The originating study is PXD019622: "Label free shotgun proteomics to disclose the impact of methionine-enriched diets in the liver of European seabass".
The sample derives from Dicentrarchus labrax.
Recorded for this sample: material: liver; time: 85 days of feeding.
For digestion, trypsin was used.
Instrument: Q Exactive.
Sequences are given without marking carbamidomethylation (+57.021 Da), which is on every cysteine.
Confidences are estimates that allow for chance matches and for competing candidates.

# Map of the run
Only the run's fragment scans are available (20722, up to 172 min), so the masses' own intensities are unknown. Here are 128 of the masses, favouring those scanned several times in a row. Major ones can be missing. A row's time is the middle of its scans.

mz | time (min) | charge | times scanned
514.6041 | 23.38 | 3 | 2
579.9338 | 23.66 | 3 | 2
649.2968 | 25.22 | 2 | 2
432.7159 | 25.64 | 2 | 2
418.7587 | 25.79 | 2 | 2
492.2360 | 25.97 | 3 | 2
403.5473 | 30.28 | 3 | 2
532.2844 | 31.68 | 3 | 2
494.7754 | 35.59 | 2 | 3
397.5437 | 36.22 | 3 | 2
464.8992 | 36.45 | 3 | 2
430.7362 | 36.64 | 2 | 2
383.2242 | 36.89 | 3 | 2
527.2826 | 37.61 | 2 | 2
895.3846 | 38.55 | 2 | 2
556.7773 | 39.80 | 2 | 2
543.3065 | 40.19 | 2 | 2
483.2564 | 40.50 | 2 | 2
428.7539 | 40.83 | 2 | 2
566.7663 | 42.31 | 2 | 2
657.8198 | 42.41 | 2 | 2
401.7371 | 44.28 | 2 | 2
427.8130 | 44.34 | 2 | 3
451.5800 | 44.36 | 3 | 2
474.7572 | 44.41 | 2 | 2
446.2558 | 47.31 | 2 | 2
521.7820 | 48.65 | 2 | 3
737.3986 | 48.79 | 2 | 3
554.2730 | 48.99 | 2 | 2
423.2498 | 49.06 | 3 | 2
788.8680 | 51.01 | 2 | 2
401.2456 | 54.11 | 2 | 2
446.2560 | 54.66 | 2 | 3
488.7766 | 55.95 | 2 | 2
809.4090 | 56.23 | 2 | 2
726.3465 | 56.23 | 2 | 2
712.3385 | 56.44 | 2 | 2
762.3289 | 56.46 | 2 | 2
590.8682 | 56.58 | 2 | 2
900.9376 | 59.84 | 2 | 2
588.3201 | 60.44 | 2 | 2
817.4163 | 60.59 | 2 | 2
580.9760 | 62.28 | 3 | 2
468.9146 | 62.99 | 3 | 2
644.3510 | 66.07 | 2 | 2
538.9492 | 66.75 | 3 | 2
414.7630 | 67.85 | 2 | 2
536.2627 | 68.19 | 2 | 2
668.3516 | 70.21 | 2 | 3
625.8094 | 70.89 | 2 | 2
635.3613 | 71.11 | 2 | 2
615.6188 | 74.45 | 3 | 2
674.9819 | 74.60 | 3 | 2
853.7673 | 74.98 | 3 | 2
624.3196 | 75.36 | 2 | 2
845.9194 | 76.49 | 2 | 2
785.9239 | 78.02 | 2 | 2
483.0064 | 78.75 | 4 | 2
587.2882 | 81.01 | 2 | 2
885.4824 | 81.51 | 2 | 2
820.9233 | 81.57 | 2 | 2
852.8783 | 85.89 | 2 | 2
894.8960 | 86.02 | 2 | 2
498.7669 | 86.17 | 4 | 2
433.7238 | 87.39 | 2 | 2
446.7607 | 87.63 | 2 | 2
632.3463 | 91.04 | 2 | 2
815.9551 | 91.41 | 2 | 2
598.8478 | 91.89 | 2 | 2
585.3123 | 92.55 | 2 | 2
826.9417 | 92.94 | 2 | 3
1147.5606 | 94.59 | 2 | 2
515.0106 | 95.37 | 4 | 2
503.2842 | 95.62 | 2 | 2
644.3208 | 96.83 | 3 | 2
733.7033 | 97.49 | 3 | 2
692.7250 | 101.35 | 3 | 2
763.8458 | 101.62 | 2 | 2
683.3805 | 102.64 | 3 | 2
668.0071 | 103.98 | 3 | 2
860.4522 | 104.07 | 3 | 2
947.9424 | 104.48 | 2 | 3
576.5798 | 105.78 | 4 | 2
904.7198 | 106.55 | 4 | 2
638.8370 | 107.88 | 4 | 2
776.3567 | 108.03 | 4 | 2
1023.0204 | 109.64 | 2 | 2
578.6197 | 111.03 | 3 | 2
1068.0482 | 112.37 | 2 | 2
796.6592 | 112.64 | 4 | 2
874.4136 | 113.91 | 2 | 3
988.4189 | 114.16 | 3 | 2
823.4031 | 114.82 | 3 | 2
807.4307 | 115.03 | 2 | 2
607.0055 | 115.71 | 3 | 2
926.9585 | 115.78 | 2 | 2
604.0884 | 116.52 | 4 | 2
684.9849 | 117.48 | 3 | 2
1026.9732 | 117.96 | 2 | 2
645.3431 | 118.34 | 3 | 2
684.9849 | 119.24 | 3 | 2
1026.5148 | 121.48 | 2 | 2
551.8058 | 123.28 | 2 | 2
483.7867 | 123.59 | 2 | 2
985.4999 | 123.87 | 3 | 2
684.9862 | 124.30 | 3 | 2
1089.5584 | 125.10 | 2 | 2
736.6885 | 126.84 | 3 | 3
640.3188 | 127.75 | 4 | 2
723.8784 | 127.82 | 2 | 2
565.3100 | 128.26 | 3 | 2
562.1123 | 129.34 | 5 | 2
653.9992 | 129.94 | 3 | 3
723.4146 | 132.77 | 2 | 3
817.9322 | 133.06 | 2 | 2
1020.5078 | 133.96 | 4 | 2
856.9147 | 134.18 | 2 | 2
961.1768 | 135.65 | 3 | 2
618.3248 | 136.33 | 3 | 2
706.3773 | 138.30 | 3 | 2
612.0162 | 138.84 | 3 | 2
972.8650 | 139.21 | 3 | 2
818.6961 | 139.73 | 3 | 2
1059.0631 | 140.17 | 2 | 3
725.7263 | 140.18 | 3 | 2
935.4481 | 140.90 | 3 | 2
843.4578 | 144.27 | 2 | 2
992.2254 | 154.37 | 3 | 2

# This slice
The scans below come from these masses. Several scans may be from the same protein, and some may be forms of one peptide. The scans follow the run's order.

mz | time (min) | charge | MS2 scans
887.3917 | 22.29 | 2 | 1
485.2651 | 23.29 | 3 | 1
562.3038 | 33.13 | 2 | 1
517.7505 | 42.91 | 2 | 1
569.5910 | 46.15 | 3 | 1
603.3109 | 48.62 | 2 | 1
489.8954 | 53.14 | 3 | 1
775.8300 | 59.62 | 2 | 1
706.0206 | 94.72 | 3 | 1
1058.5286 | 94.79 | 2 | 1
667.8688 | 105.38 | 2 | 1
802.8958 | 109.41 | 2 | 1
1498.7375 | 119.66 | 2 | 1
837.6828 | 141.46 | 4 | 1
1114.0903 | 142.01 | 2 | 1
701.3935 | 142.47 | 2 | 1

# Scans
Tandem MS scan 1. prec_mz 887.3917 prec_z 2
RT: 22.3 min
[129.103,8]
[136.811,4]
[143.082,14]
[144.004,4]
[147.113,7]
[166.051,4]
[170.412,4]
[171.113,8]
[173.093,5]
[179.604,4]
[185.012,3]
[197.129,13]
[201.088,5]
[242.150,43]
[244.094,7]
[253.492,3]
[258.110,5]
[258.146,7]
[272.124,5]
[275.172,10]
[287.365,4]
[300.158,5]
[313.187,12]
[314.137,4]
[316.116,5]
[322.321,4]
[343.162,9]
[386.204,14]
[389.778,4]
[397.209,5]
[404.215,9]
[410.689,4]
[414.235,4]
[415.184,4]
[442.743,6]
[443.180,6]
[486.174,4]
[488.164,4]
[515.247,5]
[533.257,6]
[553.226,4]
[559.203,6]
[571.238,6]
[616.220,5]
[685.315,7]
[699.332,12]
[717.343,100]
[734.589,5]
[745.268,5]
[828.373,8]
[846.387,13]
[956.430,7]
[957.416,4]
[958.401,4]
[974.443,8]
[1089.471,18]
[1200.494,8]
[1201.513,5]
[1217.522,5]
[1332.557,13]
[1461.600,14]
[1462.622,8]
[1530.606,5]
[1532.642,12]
Interpretation: AAVAEDQDQEPSEEQK
ID confidence: 0.99
Source protein: protein disulfide-isomerase (txndc5, A0A8C4GKD9)
Labelled peaks:
m/z 147.113: y1+
m/z 275.172: y2+
m/z 404.215: y3+
m/z 533.257: y4+
m/z 717.343: y6+
m/z 846.387: y7+
m/z 974.443: y8+
m/z 1089.471: y9+
m/z 1217.522: y10+
m/z 1332.557: y11+
m/z 1461.600: y12+
m/z 1532.642: y13+
m/z 143.082: b2+
m/z 242.150: b3+
m/z 313.187: b4+
m/z 685.315: b7+
m/z 129.103: y1-H2O+
m/z 258.146: y2-NH3+
m/z 386.204: y3-H2O+
m/z 515.247: y4-H2O+
m/z 699.332: y6-H2O+
m/z 828.373: y7-H2O+
m/z 956.430: y8-H2O+
m/z 957.416: y8-NH3+
m/z 1200.494: y10-NH3+
m/z 171.113: internal AV
m/z 173.093: internal AE-CO
m/z 201.088: internal AE
m/z 244.094: internal DQ
m/z 258.110: internal QE
m/z 300.158: internal VAE
m/z 314.137: internal EPS
m/z 316.116: internal AED
m/z 415.184: internal VAED
m/z 443.180: internal EPSE
m/z 488.164: internal EDQD
m/z 571.238: internal PSEEQ

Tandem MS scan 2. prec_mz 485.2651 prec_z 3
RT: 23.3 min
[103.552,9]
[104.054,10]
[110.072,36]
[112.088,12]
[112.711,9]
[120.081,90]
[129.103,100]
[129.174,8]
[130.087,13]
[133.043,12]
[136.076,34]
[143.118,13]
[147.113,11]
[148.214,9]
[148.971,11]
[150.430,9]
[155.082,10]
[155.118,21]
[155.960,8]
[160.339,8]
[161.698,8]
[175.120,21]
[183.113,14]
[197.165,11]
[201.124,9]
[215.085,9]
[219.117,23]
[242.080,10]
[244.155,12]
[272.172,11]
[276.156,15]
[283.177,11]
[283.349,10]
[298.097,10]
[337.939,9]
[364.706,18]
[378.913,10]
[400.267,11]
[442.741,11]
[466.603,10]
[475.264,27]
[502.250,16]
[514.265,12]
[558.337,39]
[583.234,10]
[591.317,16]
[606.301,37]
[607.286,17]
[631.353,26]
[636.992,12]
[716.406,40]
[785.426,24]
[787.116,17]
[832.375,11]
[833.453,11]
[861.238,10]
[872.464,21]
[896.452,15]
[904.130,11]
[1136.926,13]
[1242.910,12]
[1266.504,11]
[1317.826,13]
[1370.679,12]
Interpretation: KAVEYFSAASKPR
ID confidence: 0.99
Source protein: Constitutive coactivator of PPAR-gamma-like protein 2 (fam120c, A0A8P4GN28)
Labelled peaks:
m/z 175.120: y1+
m/z 272.172: y2+
m/z 400.267: y3+
m/z 244.155: y4++
m/z 558.337: y5+
m/z 716.406: y7+
m/z 591.317: b5+
m/z 896.452: b8+
m/z 183.113: b2-NH3+
m/z 112.088: Imm-R-NH3
m/z 120.081: Imm-F
m/z 136.076: Imm-Y

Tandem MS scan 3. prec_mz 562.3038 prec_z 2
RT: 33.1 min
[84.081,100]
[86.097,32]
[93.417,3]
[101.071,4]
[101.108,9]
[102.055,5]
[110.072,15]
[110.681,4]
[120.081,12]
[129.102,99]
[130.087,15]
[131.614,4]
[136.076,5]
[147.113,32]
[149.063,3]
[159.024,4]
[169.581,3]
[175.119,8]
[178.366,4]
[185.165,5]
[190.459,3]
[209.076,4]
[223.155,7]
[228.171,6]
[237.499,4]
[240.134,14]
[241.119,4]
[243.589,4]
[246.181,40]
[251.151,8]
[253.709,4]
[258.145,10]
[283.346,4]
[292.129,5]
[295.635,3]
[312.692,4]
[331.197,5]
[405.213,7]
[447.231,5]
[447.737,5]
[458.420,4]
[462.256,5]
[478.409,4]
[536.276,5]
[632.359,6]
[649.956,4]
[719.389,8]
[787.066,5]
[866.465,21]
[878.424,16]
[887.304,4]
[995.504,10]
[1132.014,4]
Interpretation: KEFSGLTDVK
ID confidence: 0.99
Source protein: protein disulfide-isomerase (txndc5, A0A8C4GKD9)
Labelled peaks:
m/z 147.113: y1+
m/z 246.181: y2+
m/z 462.256: y4+
m/z 632.359: y6+
m/z 719.389: y7+
m/z 866.465: y8+
m/z 995.504: y9+
m/z 258.145: b2+
m/z 405.213: b3+
m/z 878.424: b8+
m/z 129.102: y1-H2O+
m/z 130.087: y1-NH3+
m/z 228.171: y2-H2O+
m/z 240.134: b2-H2O+
m/z 241.119: b2-NH3+
m/z 101.108: a1+
m/z 292.129: internal FSG
m/z 84.081: Imm-K-NH3
m/z 86.097: Imm-L/I
m/z 102.055: Imm-E
m/z 120.081: Imm-F

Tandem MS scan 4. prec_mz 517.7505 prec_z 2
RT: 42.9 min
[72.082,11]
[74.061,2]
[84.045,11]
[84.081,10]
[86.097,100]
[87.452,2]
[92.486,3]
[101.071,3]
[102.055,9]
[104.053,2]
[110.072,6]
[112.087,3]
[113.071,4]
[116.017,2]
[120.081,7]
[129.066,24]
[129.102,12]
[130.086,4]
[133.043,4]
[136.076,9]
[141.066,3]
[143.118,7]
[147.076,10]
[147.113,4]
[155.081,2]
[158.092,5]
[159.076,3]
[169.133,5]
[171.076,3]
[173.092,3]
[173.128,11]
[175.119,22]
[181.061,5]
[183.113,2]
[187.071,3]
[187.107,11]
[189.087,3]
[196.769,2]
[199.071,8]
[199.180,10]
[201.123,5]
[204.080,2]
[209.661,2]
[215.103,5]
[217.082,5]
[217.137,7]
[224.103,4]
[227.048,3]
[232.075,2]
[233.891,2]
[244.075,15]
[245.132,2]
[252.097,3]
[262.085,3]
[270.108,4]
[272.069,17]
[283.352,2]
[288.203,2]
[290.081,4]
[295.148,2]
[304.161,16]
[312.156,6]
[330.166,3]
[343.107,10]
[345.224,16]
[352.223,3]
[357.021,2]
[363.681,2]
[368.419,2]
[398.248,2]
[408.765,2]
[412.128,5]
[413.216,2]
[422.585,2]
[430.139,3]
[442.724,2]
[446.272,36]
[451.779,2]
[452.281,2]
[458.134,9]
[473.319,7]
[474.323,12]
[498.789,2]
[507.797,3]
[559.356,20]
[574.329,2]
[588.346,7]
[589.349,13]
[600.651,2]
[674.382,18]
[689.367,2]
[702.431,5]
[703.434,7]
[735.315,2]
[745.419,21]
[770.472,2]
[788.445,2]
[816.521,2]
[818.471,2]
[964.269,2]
Interpretation: ECADITGLR
ID confidence: 0.99
Source protein: Lectin, mannose-binding 2-like b (LOC127375564, A0A8P4KPY5)
Labelled peaks:
m/z 175.119: y1+
m/z 288.203: y2+
m/z 345.224: y3+
m/z 446.272: y4+
m/z 559.356: y5+
m/z 674.382: y6+
m/z 745.419: y7+
m/z 290.081: b2+
m/z 158.092: y1-NH3+
m/z 272.069: b2-H2O+
m/z 343.107: b3-H2O+
m/z 458.134: b4-H2O+
m/z 102.055: a1+
m/z 262.085: a2+
m/z 141.066: internal TG-H2O
m/z 159.076: internal TG
m/z 187.071: internal AD
m/z 204.080: internal CA-CO
m/z 232.075: internal CA
m/z 312.156: internal DIT-H2O
m/z 330.166: internal DIT
m/z 74.061: Imm-T
m/z 84.045: Imm-E-H2O
m/z 86.097: Imm-L/I
m/z 112.087: Imm-R-NH3
m/z 133.043: Imm-C(cam)

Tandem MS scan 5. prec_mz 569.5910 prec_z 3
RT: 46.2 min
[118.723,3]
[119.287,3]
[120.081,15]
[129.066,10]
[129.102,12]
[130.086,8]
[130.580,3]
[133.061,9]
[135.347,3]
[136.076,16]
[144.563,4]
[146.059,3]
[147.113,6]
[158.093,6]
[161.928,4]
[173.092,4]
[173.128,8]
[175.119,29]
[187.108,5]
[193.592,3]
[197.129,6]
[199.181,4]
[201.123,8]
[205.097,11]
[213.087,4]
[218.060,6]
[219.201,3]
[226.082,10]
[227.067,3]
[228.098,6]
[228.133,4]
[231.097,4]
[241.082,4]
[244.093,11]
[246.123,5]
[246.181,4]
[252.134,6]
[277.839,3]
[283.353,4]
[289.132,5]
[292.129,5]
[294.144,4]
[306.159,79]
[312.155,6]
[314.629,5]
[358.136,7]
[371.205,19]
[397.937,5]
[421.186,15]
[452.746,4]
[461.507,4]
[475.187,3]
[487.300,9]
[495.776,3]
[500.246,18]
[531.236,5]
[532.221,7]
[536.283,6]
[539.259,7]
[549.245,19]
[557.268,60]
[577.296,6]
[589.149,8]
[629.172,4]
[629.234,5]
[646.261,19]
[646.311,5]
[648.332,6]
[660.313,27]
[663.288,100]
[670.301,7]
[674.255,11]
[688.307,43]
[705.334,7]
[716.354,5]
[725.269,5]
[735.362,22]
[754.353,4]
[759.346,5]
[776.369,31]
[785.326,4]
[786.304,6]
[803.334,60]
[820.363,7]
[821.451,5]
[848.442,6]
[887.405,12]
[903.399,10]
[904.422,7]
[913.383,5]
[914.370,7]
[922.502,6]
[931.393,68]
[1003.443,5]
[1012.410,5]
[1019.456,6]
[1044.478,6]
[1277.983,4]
Interpretation: RVDEGMDQINQDMR
ID confidence: 0.99
Source protein: Synaptosomal-associated protein (LOC127361537, A0A8C4D8T7)
Labelled peaks:
m/z 175.119: y1+
m/z 306.159: y2+
m/z 421.186: y3+
m/z 549.245: y4+
m/z 663.288: y5+
m/z 776.369: y6+
m/z 904.422: y7+
m/z 1019.456: y8+
m/z 371.205: b3+
m/z 500.246: b4+
m/z 557.268: b5+
m/z 688.307: b6+
m/z 803.334: b7+
m/z 931.393: b8+
m/z 1044.478: b9+
m/z 158.093: y1-NH3+
m/z 289.132: y2-NH3+
m/z 531.236: y4-H2O+
m/z 532.221: y4-NH3+
m/z 646.261: y5-NH3+
m/z 759.346: y6-NH3+
m/z 887.405: y7-NH3+
m/z 120.081: b2-NH3++
m/z 539.259: b5-H2O+
m/z 670.301: b6-H2O+
m/z 785.326: b7-H2O+
m/z 786.304: b7-NH3+
m/z 913.383: b8-H2O+
m/z 914.370: b8-NH3+
m/z 660.313: a6+
m/z 903.399: a8+
m/z 228.133: internal IN
m/z 244.093: internal DQ
m/z 358.136: internal NQD

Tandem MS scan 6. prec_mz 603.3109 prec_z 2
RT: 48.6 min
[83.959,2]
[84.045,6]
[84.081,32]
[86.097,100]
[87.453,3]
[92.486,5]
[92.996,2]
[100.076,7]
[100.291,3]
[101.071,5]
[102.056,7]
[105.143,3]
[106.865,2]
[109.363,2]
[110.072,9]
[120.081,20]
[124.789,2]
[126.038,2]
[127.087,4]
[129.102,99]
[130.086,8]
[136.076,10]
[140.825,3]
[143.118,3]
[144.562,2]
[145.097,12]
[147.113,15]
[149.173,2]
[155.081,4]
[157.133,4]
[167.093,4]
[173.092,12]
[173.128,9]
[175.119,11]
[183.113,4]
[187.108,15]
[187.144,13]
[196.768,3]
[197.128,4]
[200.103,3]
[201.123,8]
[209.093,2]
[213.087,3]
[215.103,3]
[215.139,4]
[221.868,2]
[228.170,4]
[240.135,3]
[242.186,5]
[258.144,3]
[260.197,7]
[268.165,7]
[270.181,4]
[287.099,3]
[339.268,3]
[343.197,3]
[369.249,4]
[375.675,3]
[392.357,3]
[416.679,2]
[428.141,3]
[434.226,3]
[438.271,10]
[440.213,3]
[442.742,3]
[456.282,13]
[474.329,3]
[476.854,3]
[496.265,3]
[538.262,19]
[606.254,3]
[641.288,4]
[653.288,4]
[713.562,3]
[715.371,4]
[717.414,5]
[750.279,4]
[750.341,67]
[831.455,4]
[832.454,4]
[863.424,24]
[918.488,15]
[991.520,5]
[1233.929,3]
Interpretation: DVKLPDAYER
ID confidence: 0.99
Source protein: Glucose-6-phosphate 1-dehydrogenase (A0A8C4NZR9)
Labelled peaks:
m/z 175.119: y1+
m/z 538.262: y4+
m/z 653.288: y5+
m/z 750.341: y6+
m/z 375.675: y6++
m/z 863.424: y7+
m/z 991.520: y8+
m/z 496.265: y8++
m/z 215.103: b2+
m/z 343.197: b3+
m/z 456.282: b4+
m/z 438.271: b4-H2O+
m/z 268.165: b5-H2O++
m/z 187.108: a2+
m/z 84.045: Imm-E-H2O
m/z 84.081: Imm-K-NH3
m/z 86.097: Imm-L/I
m/z 102.056: Imm-E
m/z 136.076: Imm-Y

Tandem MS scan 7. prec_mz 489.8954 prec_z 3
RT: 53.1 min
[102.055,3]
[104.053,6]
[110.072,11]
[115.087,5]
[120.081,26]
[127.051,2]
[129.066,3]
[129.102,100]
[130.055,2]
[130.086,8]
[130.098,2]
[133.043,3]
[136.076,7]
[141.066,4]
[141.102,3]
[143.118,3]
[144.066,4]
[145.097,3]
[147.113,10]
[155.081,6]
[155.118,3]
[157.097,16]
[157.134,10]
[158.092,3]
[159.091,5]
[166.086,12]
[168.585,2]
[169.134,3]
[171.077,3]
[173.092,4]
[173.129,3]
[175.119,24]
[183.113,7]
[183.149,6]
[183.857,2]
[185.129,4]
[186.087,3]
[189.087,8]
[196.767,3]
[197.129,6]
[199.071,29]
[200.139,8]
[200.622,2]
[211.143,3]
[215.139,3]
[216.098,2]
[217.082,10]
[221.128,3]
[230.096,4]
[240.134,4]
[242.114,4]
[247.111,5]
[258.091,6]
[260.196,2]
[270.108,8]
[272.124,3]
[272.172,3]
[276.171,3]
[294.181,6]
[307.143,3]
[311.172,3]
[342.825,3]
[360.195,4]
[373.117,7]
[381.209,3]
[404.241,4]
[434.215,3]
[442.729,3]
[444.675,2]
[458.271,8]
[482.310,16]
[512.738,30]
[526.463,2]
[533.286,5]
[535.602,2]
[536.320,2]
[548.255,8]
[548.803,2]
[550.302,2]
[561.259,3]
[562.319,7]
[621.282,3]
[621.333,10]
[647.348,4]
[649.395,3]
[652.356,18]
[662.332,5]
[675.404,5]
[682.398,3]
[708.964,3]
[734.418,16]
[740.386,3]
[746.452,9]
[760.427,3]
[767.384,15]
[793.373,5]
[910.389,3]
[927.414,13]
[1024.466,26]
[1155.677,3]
Interpretation: GVDTAPCDWYKR
ID confidence: 0.99
Source protein: Cytochrome c oxidase subunit (CX6B1, E6ZGT4)
Labelled peaks:
m/z 175.119: y1+
m/z 652.356: y4+
m/z 767.384: y5+
m/z 927.414: y6+
m/z 1024.466: y7+
m/z 512.738: y7++
m/z 548.255: y8++
m/z 157.097: b2+
m/z 272.124: b3+
m/z 158.092: y1-NH3+
m/z 910.389: y6-NH3+
m/z 129.102: a2+
m/z 373.117: internal PCD
m/z 133.043: Imm-C(cam)
m/z 136.076: Imm-Y
m/z 159.091: Imm-W

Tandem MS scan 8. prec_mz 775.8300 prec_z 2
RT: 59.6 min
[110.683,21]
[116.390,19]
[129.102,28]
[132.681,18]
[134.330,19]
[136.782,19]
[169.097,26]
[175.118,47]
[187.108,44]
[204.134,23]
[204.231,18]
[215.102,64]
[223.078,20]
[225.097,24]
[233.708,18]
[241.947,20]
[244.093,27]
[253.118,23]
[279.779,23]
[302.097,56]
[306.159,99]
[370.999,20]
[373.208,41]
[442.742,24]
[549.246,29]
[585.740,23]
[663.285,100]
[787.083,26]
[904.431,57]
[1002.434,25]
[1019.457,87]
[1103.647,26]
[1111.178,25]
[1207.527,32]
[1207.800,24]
Compared with scan 5, this peptide measures about 156.11 Da lighter. Recurring here: that scan's y1+, y2+, y4+, y5+, y7+ and y8+. Shifted by that mass: that scan's b3+ to 215.102 (b2+ here).
Interpretation: VDEGMDQINQDMR
ID confidence: 0.99
Source protein: Synaptosomal-associated protein (LOC127361537, A0A8C4D8T7)
Labelled peaks:
m/z 175.118: y1+
m/z 306.159: y2+
m/z 549.246: y4+
m/z 663.285: y5+
m/z 904.431: y7+
m/z 1019.457: y8+
m/z 1207.527: y10+
m/z 215.102: b2+
m/z 1002.434: b9+
m/z 187.108: a2+
m/z 244.093: internal DQ
m/z 302.097: internal DEG

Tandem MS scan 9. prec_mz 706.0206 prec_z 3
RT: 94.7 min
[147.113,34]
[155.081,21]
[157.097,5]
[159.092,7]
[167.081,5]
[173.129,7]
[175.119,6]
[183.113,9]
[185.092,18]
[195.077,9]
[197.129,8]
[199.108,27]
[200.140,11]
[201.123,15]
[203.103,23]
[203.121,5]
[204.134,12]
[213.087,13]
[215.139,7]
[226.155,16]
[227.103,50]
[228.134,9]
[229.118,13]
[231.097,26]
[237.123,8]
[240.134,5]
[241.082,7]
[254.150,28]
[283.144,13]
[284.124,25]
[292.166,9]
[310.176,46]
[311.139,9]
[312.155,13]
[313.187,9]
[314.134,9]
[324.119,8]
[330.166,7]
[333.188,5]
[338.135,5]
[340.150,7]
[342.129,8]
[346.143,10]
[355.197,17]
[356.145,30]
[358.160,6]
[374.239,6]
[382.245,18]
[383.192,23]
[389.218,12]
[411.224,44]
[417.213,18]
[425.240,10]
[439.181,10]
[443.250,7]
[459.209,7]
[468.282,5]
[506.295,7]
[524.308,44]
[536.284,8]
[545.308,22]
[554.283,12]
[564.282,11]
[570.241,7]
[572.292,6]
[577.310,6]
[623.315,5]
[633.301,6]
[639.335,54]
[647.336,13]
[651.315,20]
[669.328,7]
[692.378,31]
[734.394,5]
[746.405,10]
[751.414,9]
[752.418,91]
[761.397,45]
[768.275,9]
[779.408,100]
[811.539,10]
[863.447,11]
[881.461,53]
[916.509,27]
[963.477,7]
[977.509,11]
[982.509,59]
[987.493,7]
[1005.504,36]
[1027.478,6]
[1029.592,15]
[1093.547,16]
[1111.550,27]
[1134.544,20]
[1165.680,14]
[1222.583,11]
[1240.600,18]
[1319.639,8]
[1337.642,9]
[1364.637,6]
Interpretation: KPGVYFSPEETELDLTYK
ID confidence: 0.99
Source protein: Glucose-6-phosphate 1-dehydrogenase (A0A8C4NZR9)
Labelled peaks:
m/z 147.113: y1+
m/z 310.176: y2+
m/z 411.224: y3+
m/z 524.308: y4+
m/z 639.335: y5+
m/z 752.418: y6+
m/z 881.461: y7+
m/z 982.509: y8+
m/z 1111.550: y9+
m/z 1240.600: y10+
m/z 1337.642: y11+
m/z 669.328: y11++
m/z 226.155: b2+
m/z 382.245: b4+
m/z 545.308: b5+
m/z 692.378: b6+
m/z 779.408: b7+
m/z 1005.504: b9+
m/z 1134.544: b10+
m/z 1364.637: b12+
m/z 292.166: y2-H2O+
m/z 506.295: y4-H2O+
m/z 863.447: y7-H2O+
m/z 1093.547: y9-H2O+
m/z 1222.583: y10-H2O+
m/z 1319.639: y11-H2O+
m/z 183.113: b4-NH3++
m/z 761.397: b7-H2O+
m/z 987.493: b9-H2O+
m/z 751.414: a7+
m/z 977.509: a9+
m/z 155.081: internal PG
m/z 157.097: internal GV
m/z 167.081: internal SP-H2O
m/z 185.092: internal SP
m/z 197.129: internal LT-H2O
m/z 199.108: internal PE-CO
m/z 201.123: internal LD-CO
m/z 203.103: internal ET-CO
m/z 213.087: internal ET-H2O
m/z 215.139: internal LT
m/z 227.103: internal PE
m/z 229.118: internal LD
m/z 231.097: internal ET
m/z 254.150: internal PGV
m/z 283.144: internal YF-CO
m/z 311.139: internal YF
m/z 312.155: internal DLT-H2O
m/z 314.134: internal SPE
m/z 330.166: internal DLT
m/z 338.135: internal PEE-H2O
m/z 340.150: internal ELD-H2O
m/z 356.145: internal PEE
m/z 358.160: internal ELD
m/z 417.213: internal PGVY
m/z 443.250: internal LDLT
m/z 459.209: internal TELD
m/z 564.282: internal PGVYF
m/z 651.315: internal PGVYFS

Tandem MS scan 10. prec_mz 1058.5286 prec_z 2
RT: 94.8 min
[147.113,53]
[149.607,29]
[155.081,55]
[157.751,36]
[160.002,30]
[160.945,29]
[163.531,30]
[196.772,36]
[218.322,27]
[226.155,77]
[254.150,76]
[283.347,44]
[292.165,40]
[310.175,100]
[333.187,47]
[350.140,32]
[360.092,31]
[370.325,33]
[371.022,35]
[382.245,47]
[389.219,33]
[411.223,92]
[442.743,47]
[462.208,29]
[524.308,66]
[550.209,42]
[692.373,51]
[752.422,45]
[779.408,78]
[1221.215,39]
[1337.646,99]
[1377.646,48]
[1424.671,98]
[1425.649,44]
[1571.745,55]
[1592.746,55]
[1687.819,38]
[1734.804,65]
Same neutral mass as scan 9, in a different charge state and at about the same time. Shared peaks include scan 9's b6+, b7+, y1+, y2+, y3+, y4+, y6+ and y11+.
Interpretation: KPGVYFSPEETELDLTYK
ID confidence: 0.99
Source protein: Glucose-6-phosphate 1-dehydrogenase (A0A8C4NZR9)
Labelled peaks:
m/z 147.113: y1+
m/z 310.175: y2+
m/z 411.223: y3+
m/z 524.308: y4+
m/z 752.422: y6+
m/z 1337.646: y11+
m/z 1424.671: y12+
m/z 1571.745: y13+
m/z 1734.804: y14+
m/z 226.155: b2+
m/z 382.245: b4+
m/z 692.373: b6+
m/z 779.408: b7+
m/z 1592.746: b14+
m/z 292.165: y2-H2O+
m/z 1687.819: b15-H2O+
m/z 155.081: internal PG
m/z 254.150: internal PGV

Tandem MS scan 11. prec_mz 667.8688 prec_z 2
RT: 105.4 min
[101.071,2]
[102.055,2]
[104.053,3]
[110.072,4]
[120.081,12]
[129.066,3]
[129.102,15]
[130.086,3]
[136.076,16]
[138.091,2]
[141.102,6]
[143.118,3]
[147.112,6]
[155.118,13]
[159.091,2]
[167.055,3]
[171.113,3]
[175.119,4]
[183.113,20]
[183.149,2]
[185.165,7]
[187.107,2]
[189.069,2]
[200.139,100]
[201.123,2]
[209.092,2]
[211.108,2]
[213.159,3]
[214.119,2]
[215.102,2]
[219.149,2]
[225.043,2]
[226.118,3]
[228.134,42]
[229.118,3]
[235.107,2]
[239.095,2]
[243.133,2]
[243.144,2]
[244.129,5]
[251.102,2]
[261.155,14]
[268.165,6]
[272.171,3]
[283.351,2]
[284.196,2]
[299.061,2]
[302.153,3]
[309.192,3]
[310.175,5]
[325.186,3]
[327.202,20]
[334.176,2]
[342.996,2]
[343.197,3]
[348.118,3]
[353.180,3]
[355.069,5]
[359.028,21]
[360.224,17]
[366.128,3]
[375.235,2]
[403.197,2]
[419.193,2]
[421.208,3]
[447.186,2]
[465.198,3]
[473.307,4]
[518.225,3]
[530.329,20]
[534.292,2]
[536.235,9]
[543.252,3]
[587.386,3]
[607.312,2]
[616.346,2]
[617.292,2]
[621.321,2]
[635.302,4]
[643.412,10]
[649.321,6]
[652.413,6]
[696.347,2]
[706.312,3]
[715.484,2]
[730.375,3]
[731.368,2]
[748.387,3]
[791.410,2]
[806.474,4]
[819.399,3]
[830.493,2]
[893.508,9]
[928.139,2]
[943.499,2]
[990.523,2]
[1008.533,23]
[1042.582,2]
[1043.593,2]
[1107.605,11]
Interpretation: NLVDSYIGIVNK
ID confidence: 0.99
Source protein: Dynamin-2 (dnm2a, A0A8C4EHF6)
Labelled peaks:
m/z 147.112: y1+
m/z 261.155: y2+
m/z 360.224: y3+
m/z 473.307: y4+
m/z 530.329: y5+
m/z 643.412: y6+
m/z 806.474: y7+
m/z 893.508: y8+
m/z 1008.533: y9+
m/z 1107.605: y10+
m/z 228.134: b2+
m/z 327.202: b3+
m/z 129.102: y1-H2O+
m/z 130.086: y1-NH3+
m/z 243.144: y2-H2O+
m/z 244.129: y2-NH3+
m/z 343.197: y3-NH3+
m/z 990.523: y9-H2O+
m/z 211.108: b2-NH3+
m/z 309.192: b3-H2O+
m/z 310.175: b3-NH3+
m/z 200.139: a2+
m/z 143.118: internal IG-CO
m/z 171.113: internal IG
m/z 185.165: internal LV-CO
m/z 187.107: internal VD-CO
m/z 213.159: internal LV
m/z 214.119: internal VN
m/z 215.102: internal VD
m/z 251.102: internal SY
m/z 284.196: internal IGI
m/z 334.176: internal YIG
m/z 348.118: internal DSY-H2O
m/z 366.128: internal DSY
m/z 421.208: internal SYIG
m/z 465.198: internal VDSY
m/z 136.076: Imm-Y

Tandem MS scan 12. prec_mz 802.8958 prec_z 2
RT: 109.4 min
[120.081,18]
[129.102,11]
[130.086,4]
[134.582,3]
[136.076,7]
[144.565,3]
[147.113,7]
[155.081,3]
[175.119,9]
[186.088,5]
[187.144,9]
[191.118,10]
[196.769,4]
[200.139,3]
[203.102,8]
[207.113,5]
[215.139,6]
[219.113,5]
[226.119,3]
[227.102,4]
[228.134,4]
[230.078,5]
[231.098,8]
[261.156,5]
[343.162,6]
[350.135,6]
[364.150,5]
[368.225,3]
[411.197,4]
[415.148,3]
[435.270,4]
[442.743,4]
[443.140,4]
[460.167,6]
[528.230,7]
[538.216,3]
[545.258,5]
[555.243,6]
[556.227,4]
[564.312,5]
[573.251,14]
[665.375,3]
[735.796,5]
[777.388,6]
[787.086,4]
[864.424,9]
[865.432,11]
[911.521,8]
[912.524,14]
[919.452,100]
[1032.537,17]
Interpretation: TEDNLIPEEEFLR
ID confidence: 0.99
Source protein: a variant or close relative of Splicing factor 3A subunit 1 (A0A8C4DF62)
Labelled peaks:
m/z 175.119: y1+
m/z 435.270: y3+
m/z 564.312: y4+
m/z 919.452: y7+
m/z 1032.537: y8+
m/z 231.098: b2+
m/z 460.167: b4+
m/z 573.251: b5+
m/z 443.140: b4-NH3+
m/z 555.243: b5-H2O+
m/z 556.227: b5-NH3+
m/z 203.102: a2+
m/z 545.258: a5+
m/z 200.139: internal NL-CO
m/z 227.102: internal PE
m/z 228.134: internal NL
m/z 230.078: internal DN
m/z 343.162: internal DNL
m/z 120.081: Imm-F

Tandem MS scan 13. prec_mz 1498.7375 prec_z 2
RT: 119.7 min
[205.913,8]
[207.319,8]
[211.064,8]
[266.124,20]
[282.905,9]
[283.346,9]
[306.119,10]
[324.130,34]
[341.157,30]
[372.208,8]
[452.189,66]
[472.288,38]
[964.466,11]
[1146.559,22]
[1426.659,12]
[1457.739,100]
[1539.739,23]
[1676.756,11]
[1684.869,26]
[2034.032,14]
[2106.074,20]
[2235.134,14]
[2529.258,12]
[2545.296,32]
Interpretation: ADHQPLTEASYVNIPTIALCNTDSPLR
ID confidence: 0.90
Source protein: Small ribosomal subunit protein uS2 (rpsa, K7DWA9)
Labelled peaks:
m/z 472.288: y4+
m/z 1146.559: y10+
m/z 1457.739: y13+
m/z 1684.869: y15+
m/z 2034.032: y18+
m/z 2545.296: y23+
m/z 324.130: b3+
m/z 452.189: b4+
m/z 1426.659: b13+
m/z 1539.739: b14+
m/z 306.119: b3-H2O+
m/z 266.124: internal HQ

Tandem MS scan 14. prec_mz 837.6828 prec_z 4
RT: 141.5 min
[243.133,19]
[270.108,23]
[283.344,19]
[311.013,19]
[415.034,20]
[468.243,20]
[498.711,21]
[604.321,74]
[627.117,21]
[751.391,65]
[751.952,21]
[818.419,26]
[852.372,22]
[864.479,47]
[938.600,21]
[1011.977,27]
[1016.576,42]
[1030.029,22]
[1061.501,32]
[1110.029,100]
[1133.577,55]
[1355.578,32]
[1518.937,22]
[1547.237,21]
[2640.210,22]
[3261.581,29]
Interpretation: LTKPTLFTNLPVTCEDRDLPGDLFGQLMR
ID confidence: 0.90
Source protein: Trafficking protein particle complex subunit 13 (trappc13, A0A8P4GPU5)
Labelled peaks:
m/z 604.321: y5+
m/z 751.391: y6+
m/z 864.479: y7+
m/z 1133.577: y10+
m/z 1011.977: y17++
m/z 1061.501: y18++
m/z 1110.029: y19++
m/z 1016.576: b9+
m/z 270.108: internal PGD

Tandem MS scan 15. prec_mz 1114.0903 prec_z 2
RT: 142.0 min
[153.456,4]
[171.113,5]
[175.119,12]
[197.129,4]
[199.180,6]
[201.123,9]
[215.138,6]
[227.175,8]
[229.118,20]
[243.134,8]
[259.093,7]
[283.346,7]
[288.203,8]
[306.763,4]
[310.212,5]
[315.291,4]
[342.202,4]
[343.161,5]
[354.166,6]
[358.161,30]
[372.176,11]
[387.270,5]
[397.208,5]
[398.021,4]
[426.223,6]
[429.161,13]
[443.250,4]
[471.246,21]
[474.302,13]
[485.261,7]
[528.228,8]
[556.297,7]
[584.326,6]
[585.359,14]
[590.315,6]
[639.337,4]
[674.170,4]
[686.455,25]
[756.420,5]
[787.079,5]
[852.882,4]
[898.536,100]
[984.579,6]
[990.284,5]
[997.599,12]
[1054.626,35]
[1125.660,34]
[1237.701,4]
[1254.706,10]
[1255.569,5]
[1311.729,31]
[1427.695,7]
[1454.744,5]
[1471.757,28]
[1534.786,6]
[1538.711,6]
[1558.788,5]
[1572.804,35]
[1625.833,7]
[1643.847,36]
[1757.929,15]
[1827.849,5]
Interpretation: VEELLATCGEAGVPDLVSVLR
ID confidence: 0.99
Source protein: Protein phosphatase 1B (ppm1bb, A0A8C4IED2)
Labelled peaks:
m/z 175.119: y1+
m/z 288.203: y2+
m/z 387.270: y3+
m/z 474.302: y4+
m/z 686.455: y6+
m/z 898.536: y8+
m/z 997.599: y9+
m/z 1054.626: y10+
m/z 1125.660: y11+
m/z 1254.706: y12+
m/z 1311.729: y13+
m/z 1471.757: y14+
m/z 1572.804: y15+
m/z 1643.847: y16+
m/z 229.118: b2+
m/z 358.161: b3+
m/z 471.246: b4+
m/z 584.326: b5+
m/z 756.420: b7+
m/z 1625.833: y16-H2O+
m/z 201.123: a2+
m/z 443.250: a4+
m/z 197.129: internal VP
m/z 199.180: internal LL-CO
m/z 215.138: internal EL-CO
m/z 227.175: internal LL
m/z 243.134: internal EL
m/z 259.093: internal EE
m/z 354.166: internal EEL-H2O
m/z 372.176: internal EEL
m/z 485.261: internal EELL

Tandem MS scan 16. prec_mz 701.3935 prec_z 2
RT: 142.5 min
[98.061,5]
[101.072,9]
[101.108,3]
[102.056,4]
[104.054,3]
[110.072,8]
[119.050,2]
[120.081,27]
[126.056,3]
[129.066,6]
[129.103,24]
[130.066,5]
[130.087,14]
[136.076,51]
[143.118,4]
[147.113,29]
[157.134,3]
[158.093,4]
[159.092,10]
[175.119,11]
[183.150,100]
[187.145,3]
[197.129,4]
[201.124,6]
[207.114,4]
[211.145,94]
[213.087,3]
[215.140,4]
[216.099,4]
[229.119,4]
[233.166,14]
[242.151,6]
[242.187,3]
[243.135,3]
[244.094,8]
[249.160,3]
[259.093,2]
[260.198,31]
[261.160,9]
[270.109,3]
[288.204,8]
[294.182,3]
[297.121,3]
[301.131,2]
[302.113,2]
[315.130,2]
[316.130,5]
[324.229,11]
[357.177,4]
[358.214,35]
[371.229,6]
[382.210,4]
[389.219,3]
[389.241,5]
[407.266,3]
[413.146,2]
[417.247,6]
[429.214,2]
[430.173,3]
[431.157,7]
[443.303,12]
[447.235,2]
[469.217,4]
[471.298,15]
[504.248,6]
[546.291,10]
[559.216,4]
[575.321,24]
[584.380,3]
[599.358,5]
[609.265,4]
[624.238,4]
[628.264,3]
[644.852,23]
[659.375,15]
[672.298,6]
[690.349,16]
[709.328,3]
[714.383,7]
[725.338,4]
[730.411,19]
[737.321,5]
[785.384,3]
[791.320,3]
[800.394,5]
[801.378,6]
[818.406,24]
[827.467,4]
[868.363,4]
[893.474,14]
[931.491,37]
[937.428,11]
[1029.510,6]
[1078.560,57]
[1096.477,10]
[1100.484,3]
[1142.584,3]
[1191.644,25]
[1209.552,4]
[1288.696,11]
Interpretation: IPLFLQDWELK
ID confidence: 0.99
Source protein: Lectin, mannose-binding 2-like b (LOC127375564, A0A8P4KPY5)
Labelled peaks:
m/z 147.113: y1+
m/z 260.198: y2+
m/z 389.241: y3+
m/z 575.321: y4+
m/z 690.349: y5+
m/z 818.406: y6+
m/z 931.491: y7+
m/z 1078.560: y8+
m/z 1191.644: y9+
m/z 1288.696: y10+
m/z 644.852: y10++
m/z 211.145: b2+
m/z 324.229: b3+
m/z 471.298: b4+
m/z 584.380: b5+
m/z 827.467: b7+
m/z 1142.584: b9+
m/z 129.103: y1-H2O+
m/z 130.087: y1-NH3+
m/z 242.187: y2-H2O+
m/z 371.229: y3-H2O+
m/z 800.394: y6-H2O+
m/z 801.378: y6-NH3+
m/z 183.150: a2+
m/z 443.303: a4+
m/z 215.140: internal EL-CO
m/z 216.099: internal QD-CO
m/z 233.166: internal LF-CO
m/z 242.151: internal LQ
m/z 243.135: internal EL
m/z 244.094: internal QD
m/z 261.160: internal LF
m/z 302.113: internal DW
m/z 316.130: internal WE
m/z 357.177: internal LQD
m/z 358.214: internal PLF
m/z 389.219: internal FLQ
m/z 413.146: internal DWE-H2O
m/z 429.214: internal WEL
m/z 430.173: internal QDW
m/z 431.157: internal DWE
m/z 504.248: internal FLQD
m/z 559.216: internal QDWE
m/z 599.358: internal PLFLQ
m/z 714.383: internal PLFLQD
m/z 101.072: Imm-Q
m/z 101.108: Imm-K
m/z 102.056: Imm-E
m/z 120.081: Imm-F
m/z 159.092: Imm-W

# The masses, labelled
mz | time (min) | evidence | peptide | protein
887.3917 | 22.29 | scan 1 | AAVAEDQDQEPSEEQK | txndc5
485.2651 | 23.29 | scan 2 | KAVEYFSAASKPR | fam120c
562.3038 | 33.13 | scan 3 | KEFSGLTDVK | txndc5
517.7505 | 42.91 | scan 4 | ECADITGLR | Lectin, mannose-binding 2-like b (A0A8P4KPY5)
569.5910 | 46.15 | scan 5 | RVDEGMDQINQDMR | Synaptosomal-associated protein (A0A8C4D8T7)
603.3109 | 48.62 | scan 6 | DVKLPDAYER | Glucose-6-phosphate 1-dehydrogenase (A0A8C4NZR9)
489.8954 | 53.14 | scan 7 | GVDTAPCDWYKR | CX6B1
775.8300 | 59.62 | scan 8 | VDEGMDQINQDMR | Synaptosomal-associated protein (A0A8C4D8T7)
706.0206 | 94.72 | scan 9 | KPGVYFSPEETELDLTYK | Glucose-6-phosphate 1-dehydrogenase (A0A8C4NZR9)
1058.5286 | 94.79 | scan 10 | KPGVYFSPEETELDLTYK | Glucose-6-phosphate 1-dehydrogenase (A0A8C4NZR9)
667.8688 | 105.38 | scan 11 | NLVDSYIGIVNK | dnm2a
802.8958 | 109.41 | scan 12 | TEDNLIPEEEFLR | a variant or close relative of Splicing factor 3A subunit 1 (A0A8C4DF62)
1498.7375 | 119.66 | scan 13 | ADHQPLTEASYVNIPTIALCNTDSPLR | rpsa
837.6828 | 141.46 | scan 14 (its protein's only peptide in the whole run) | LTKPTLFTNLPVTCEDRDLPGDLFGQLMR | trappc13 (rests on one peptide)
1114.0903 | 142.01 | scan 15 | VEELLATCGEAGVPDLVSVLR | ppm1bb
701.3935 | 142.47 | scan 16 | IPLFLQDWELK | Lectin, mannose-binding 2-like b (A0A8P4KPY5)

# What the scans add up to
- Scans 1 and 3: 2 peptides of protein disulfide-isomerase (txndc5, A0A8C4GKD9). These scans cover residues 304-319 and 379-388 of its 445 residues.
- Scans 4 and 16: 2 peptides of Lectin, mannose-binding 2-like b (LOC127375564, A0A8P4KPY5). These scans cover residues 87-97 and 228-236 of its 743 residues.
- Scans 5 and 8: 2 peptides of Synaptosomal-associated protein (LOC127361537, A0A8C4D8T7). These scans cover residues 76-89 of its 237 residues.
- Scans 6, 9 and 10: 2 peptides of Glucose-6-phosphate 1-dehydrogenase (A0A8C4NZR9). These scans cover residues 435-452 and 457-466 of its 542 residues.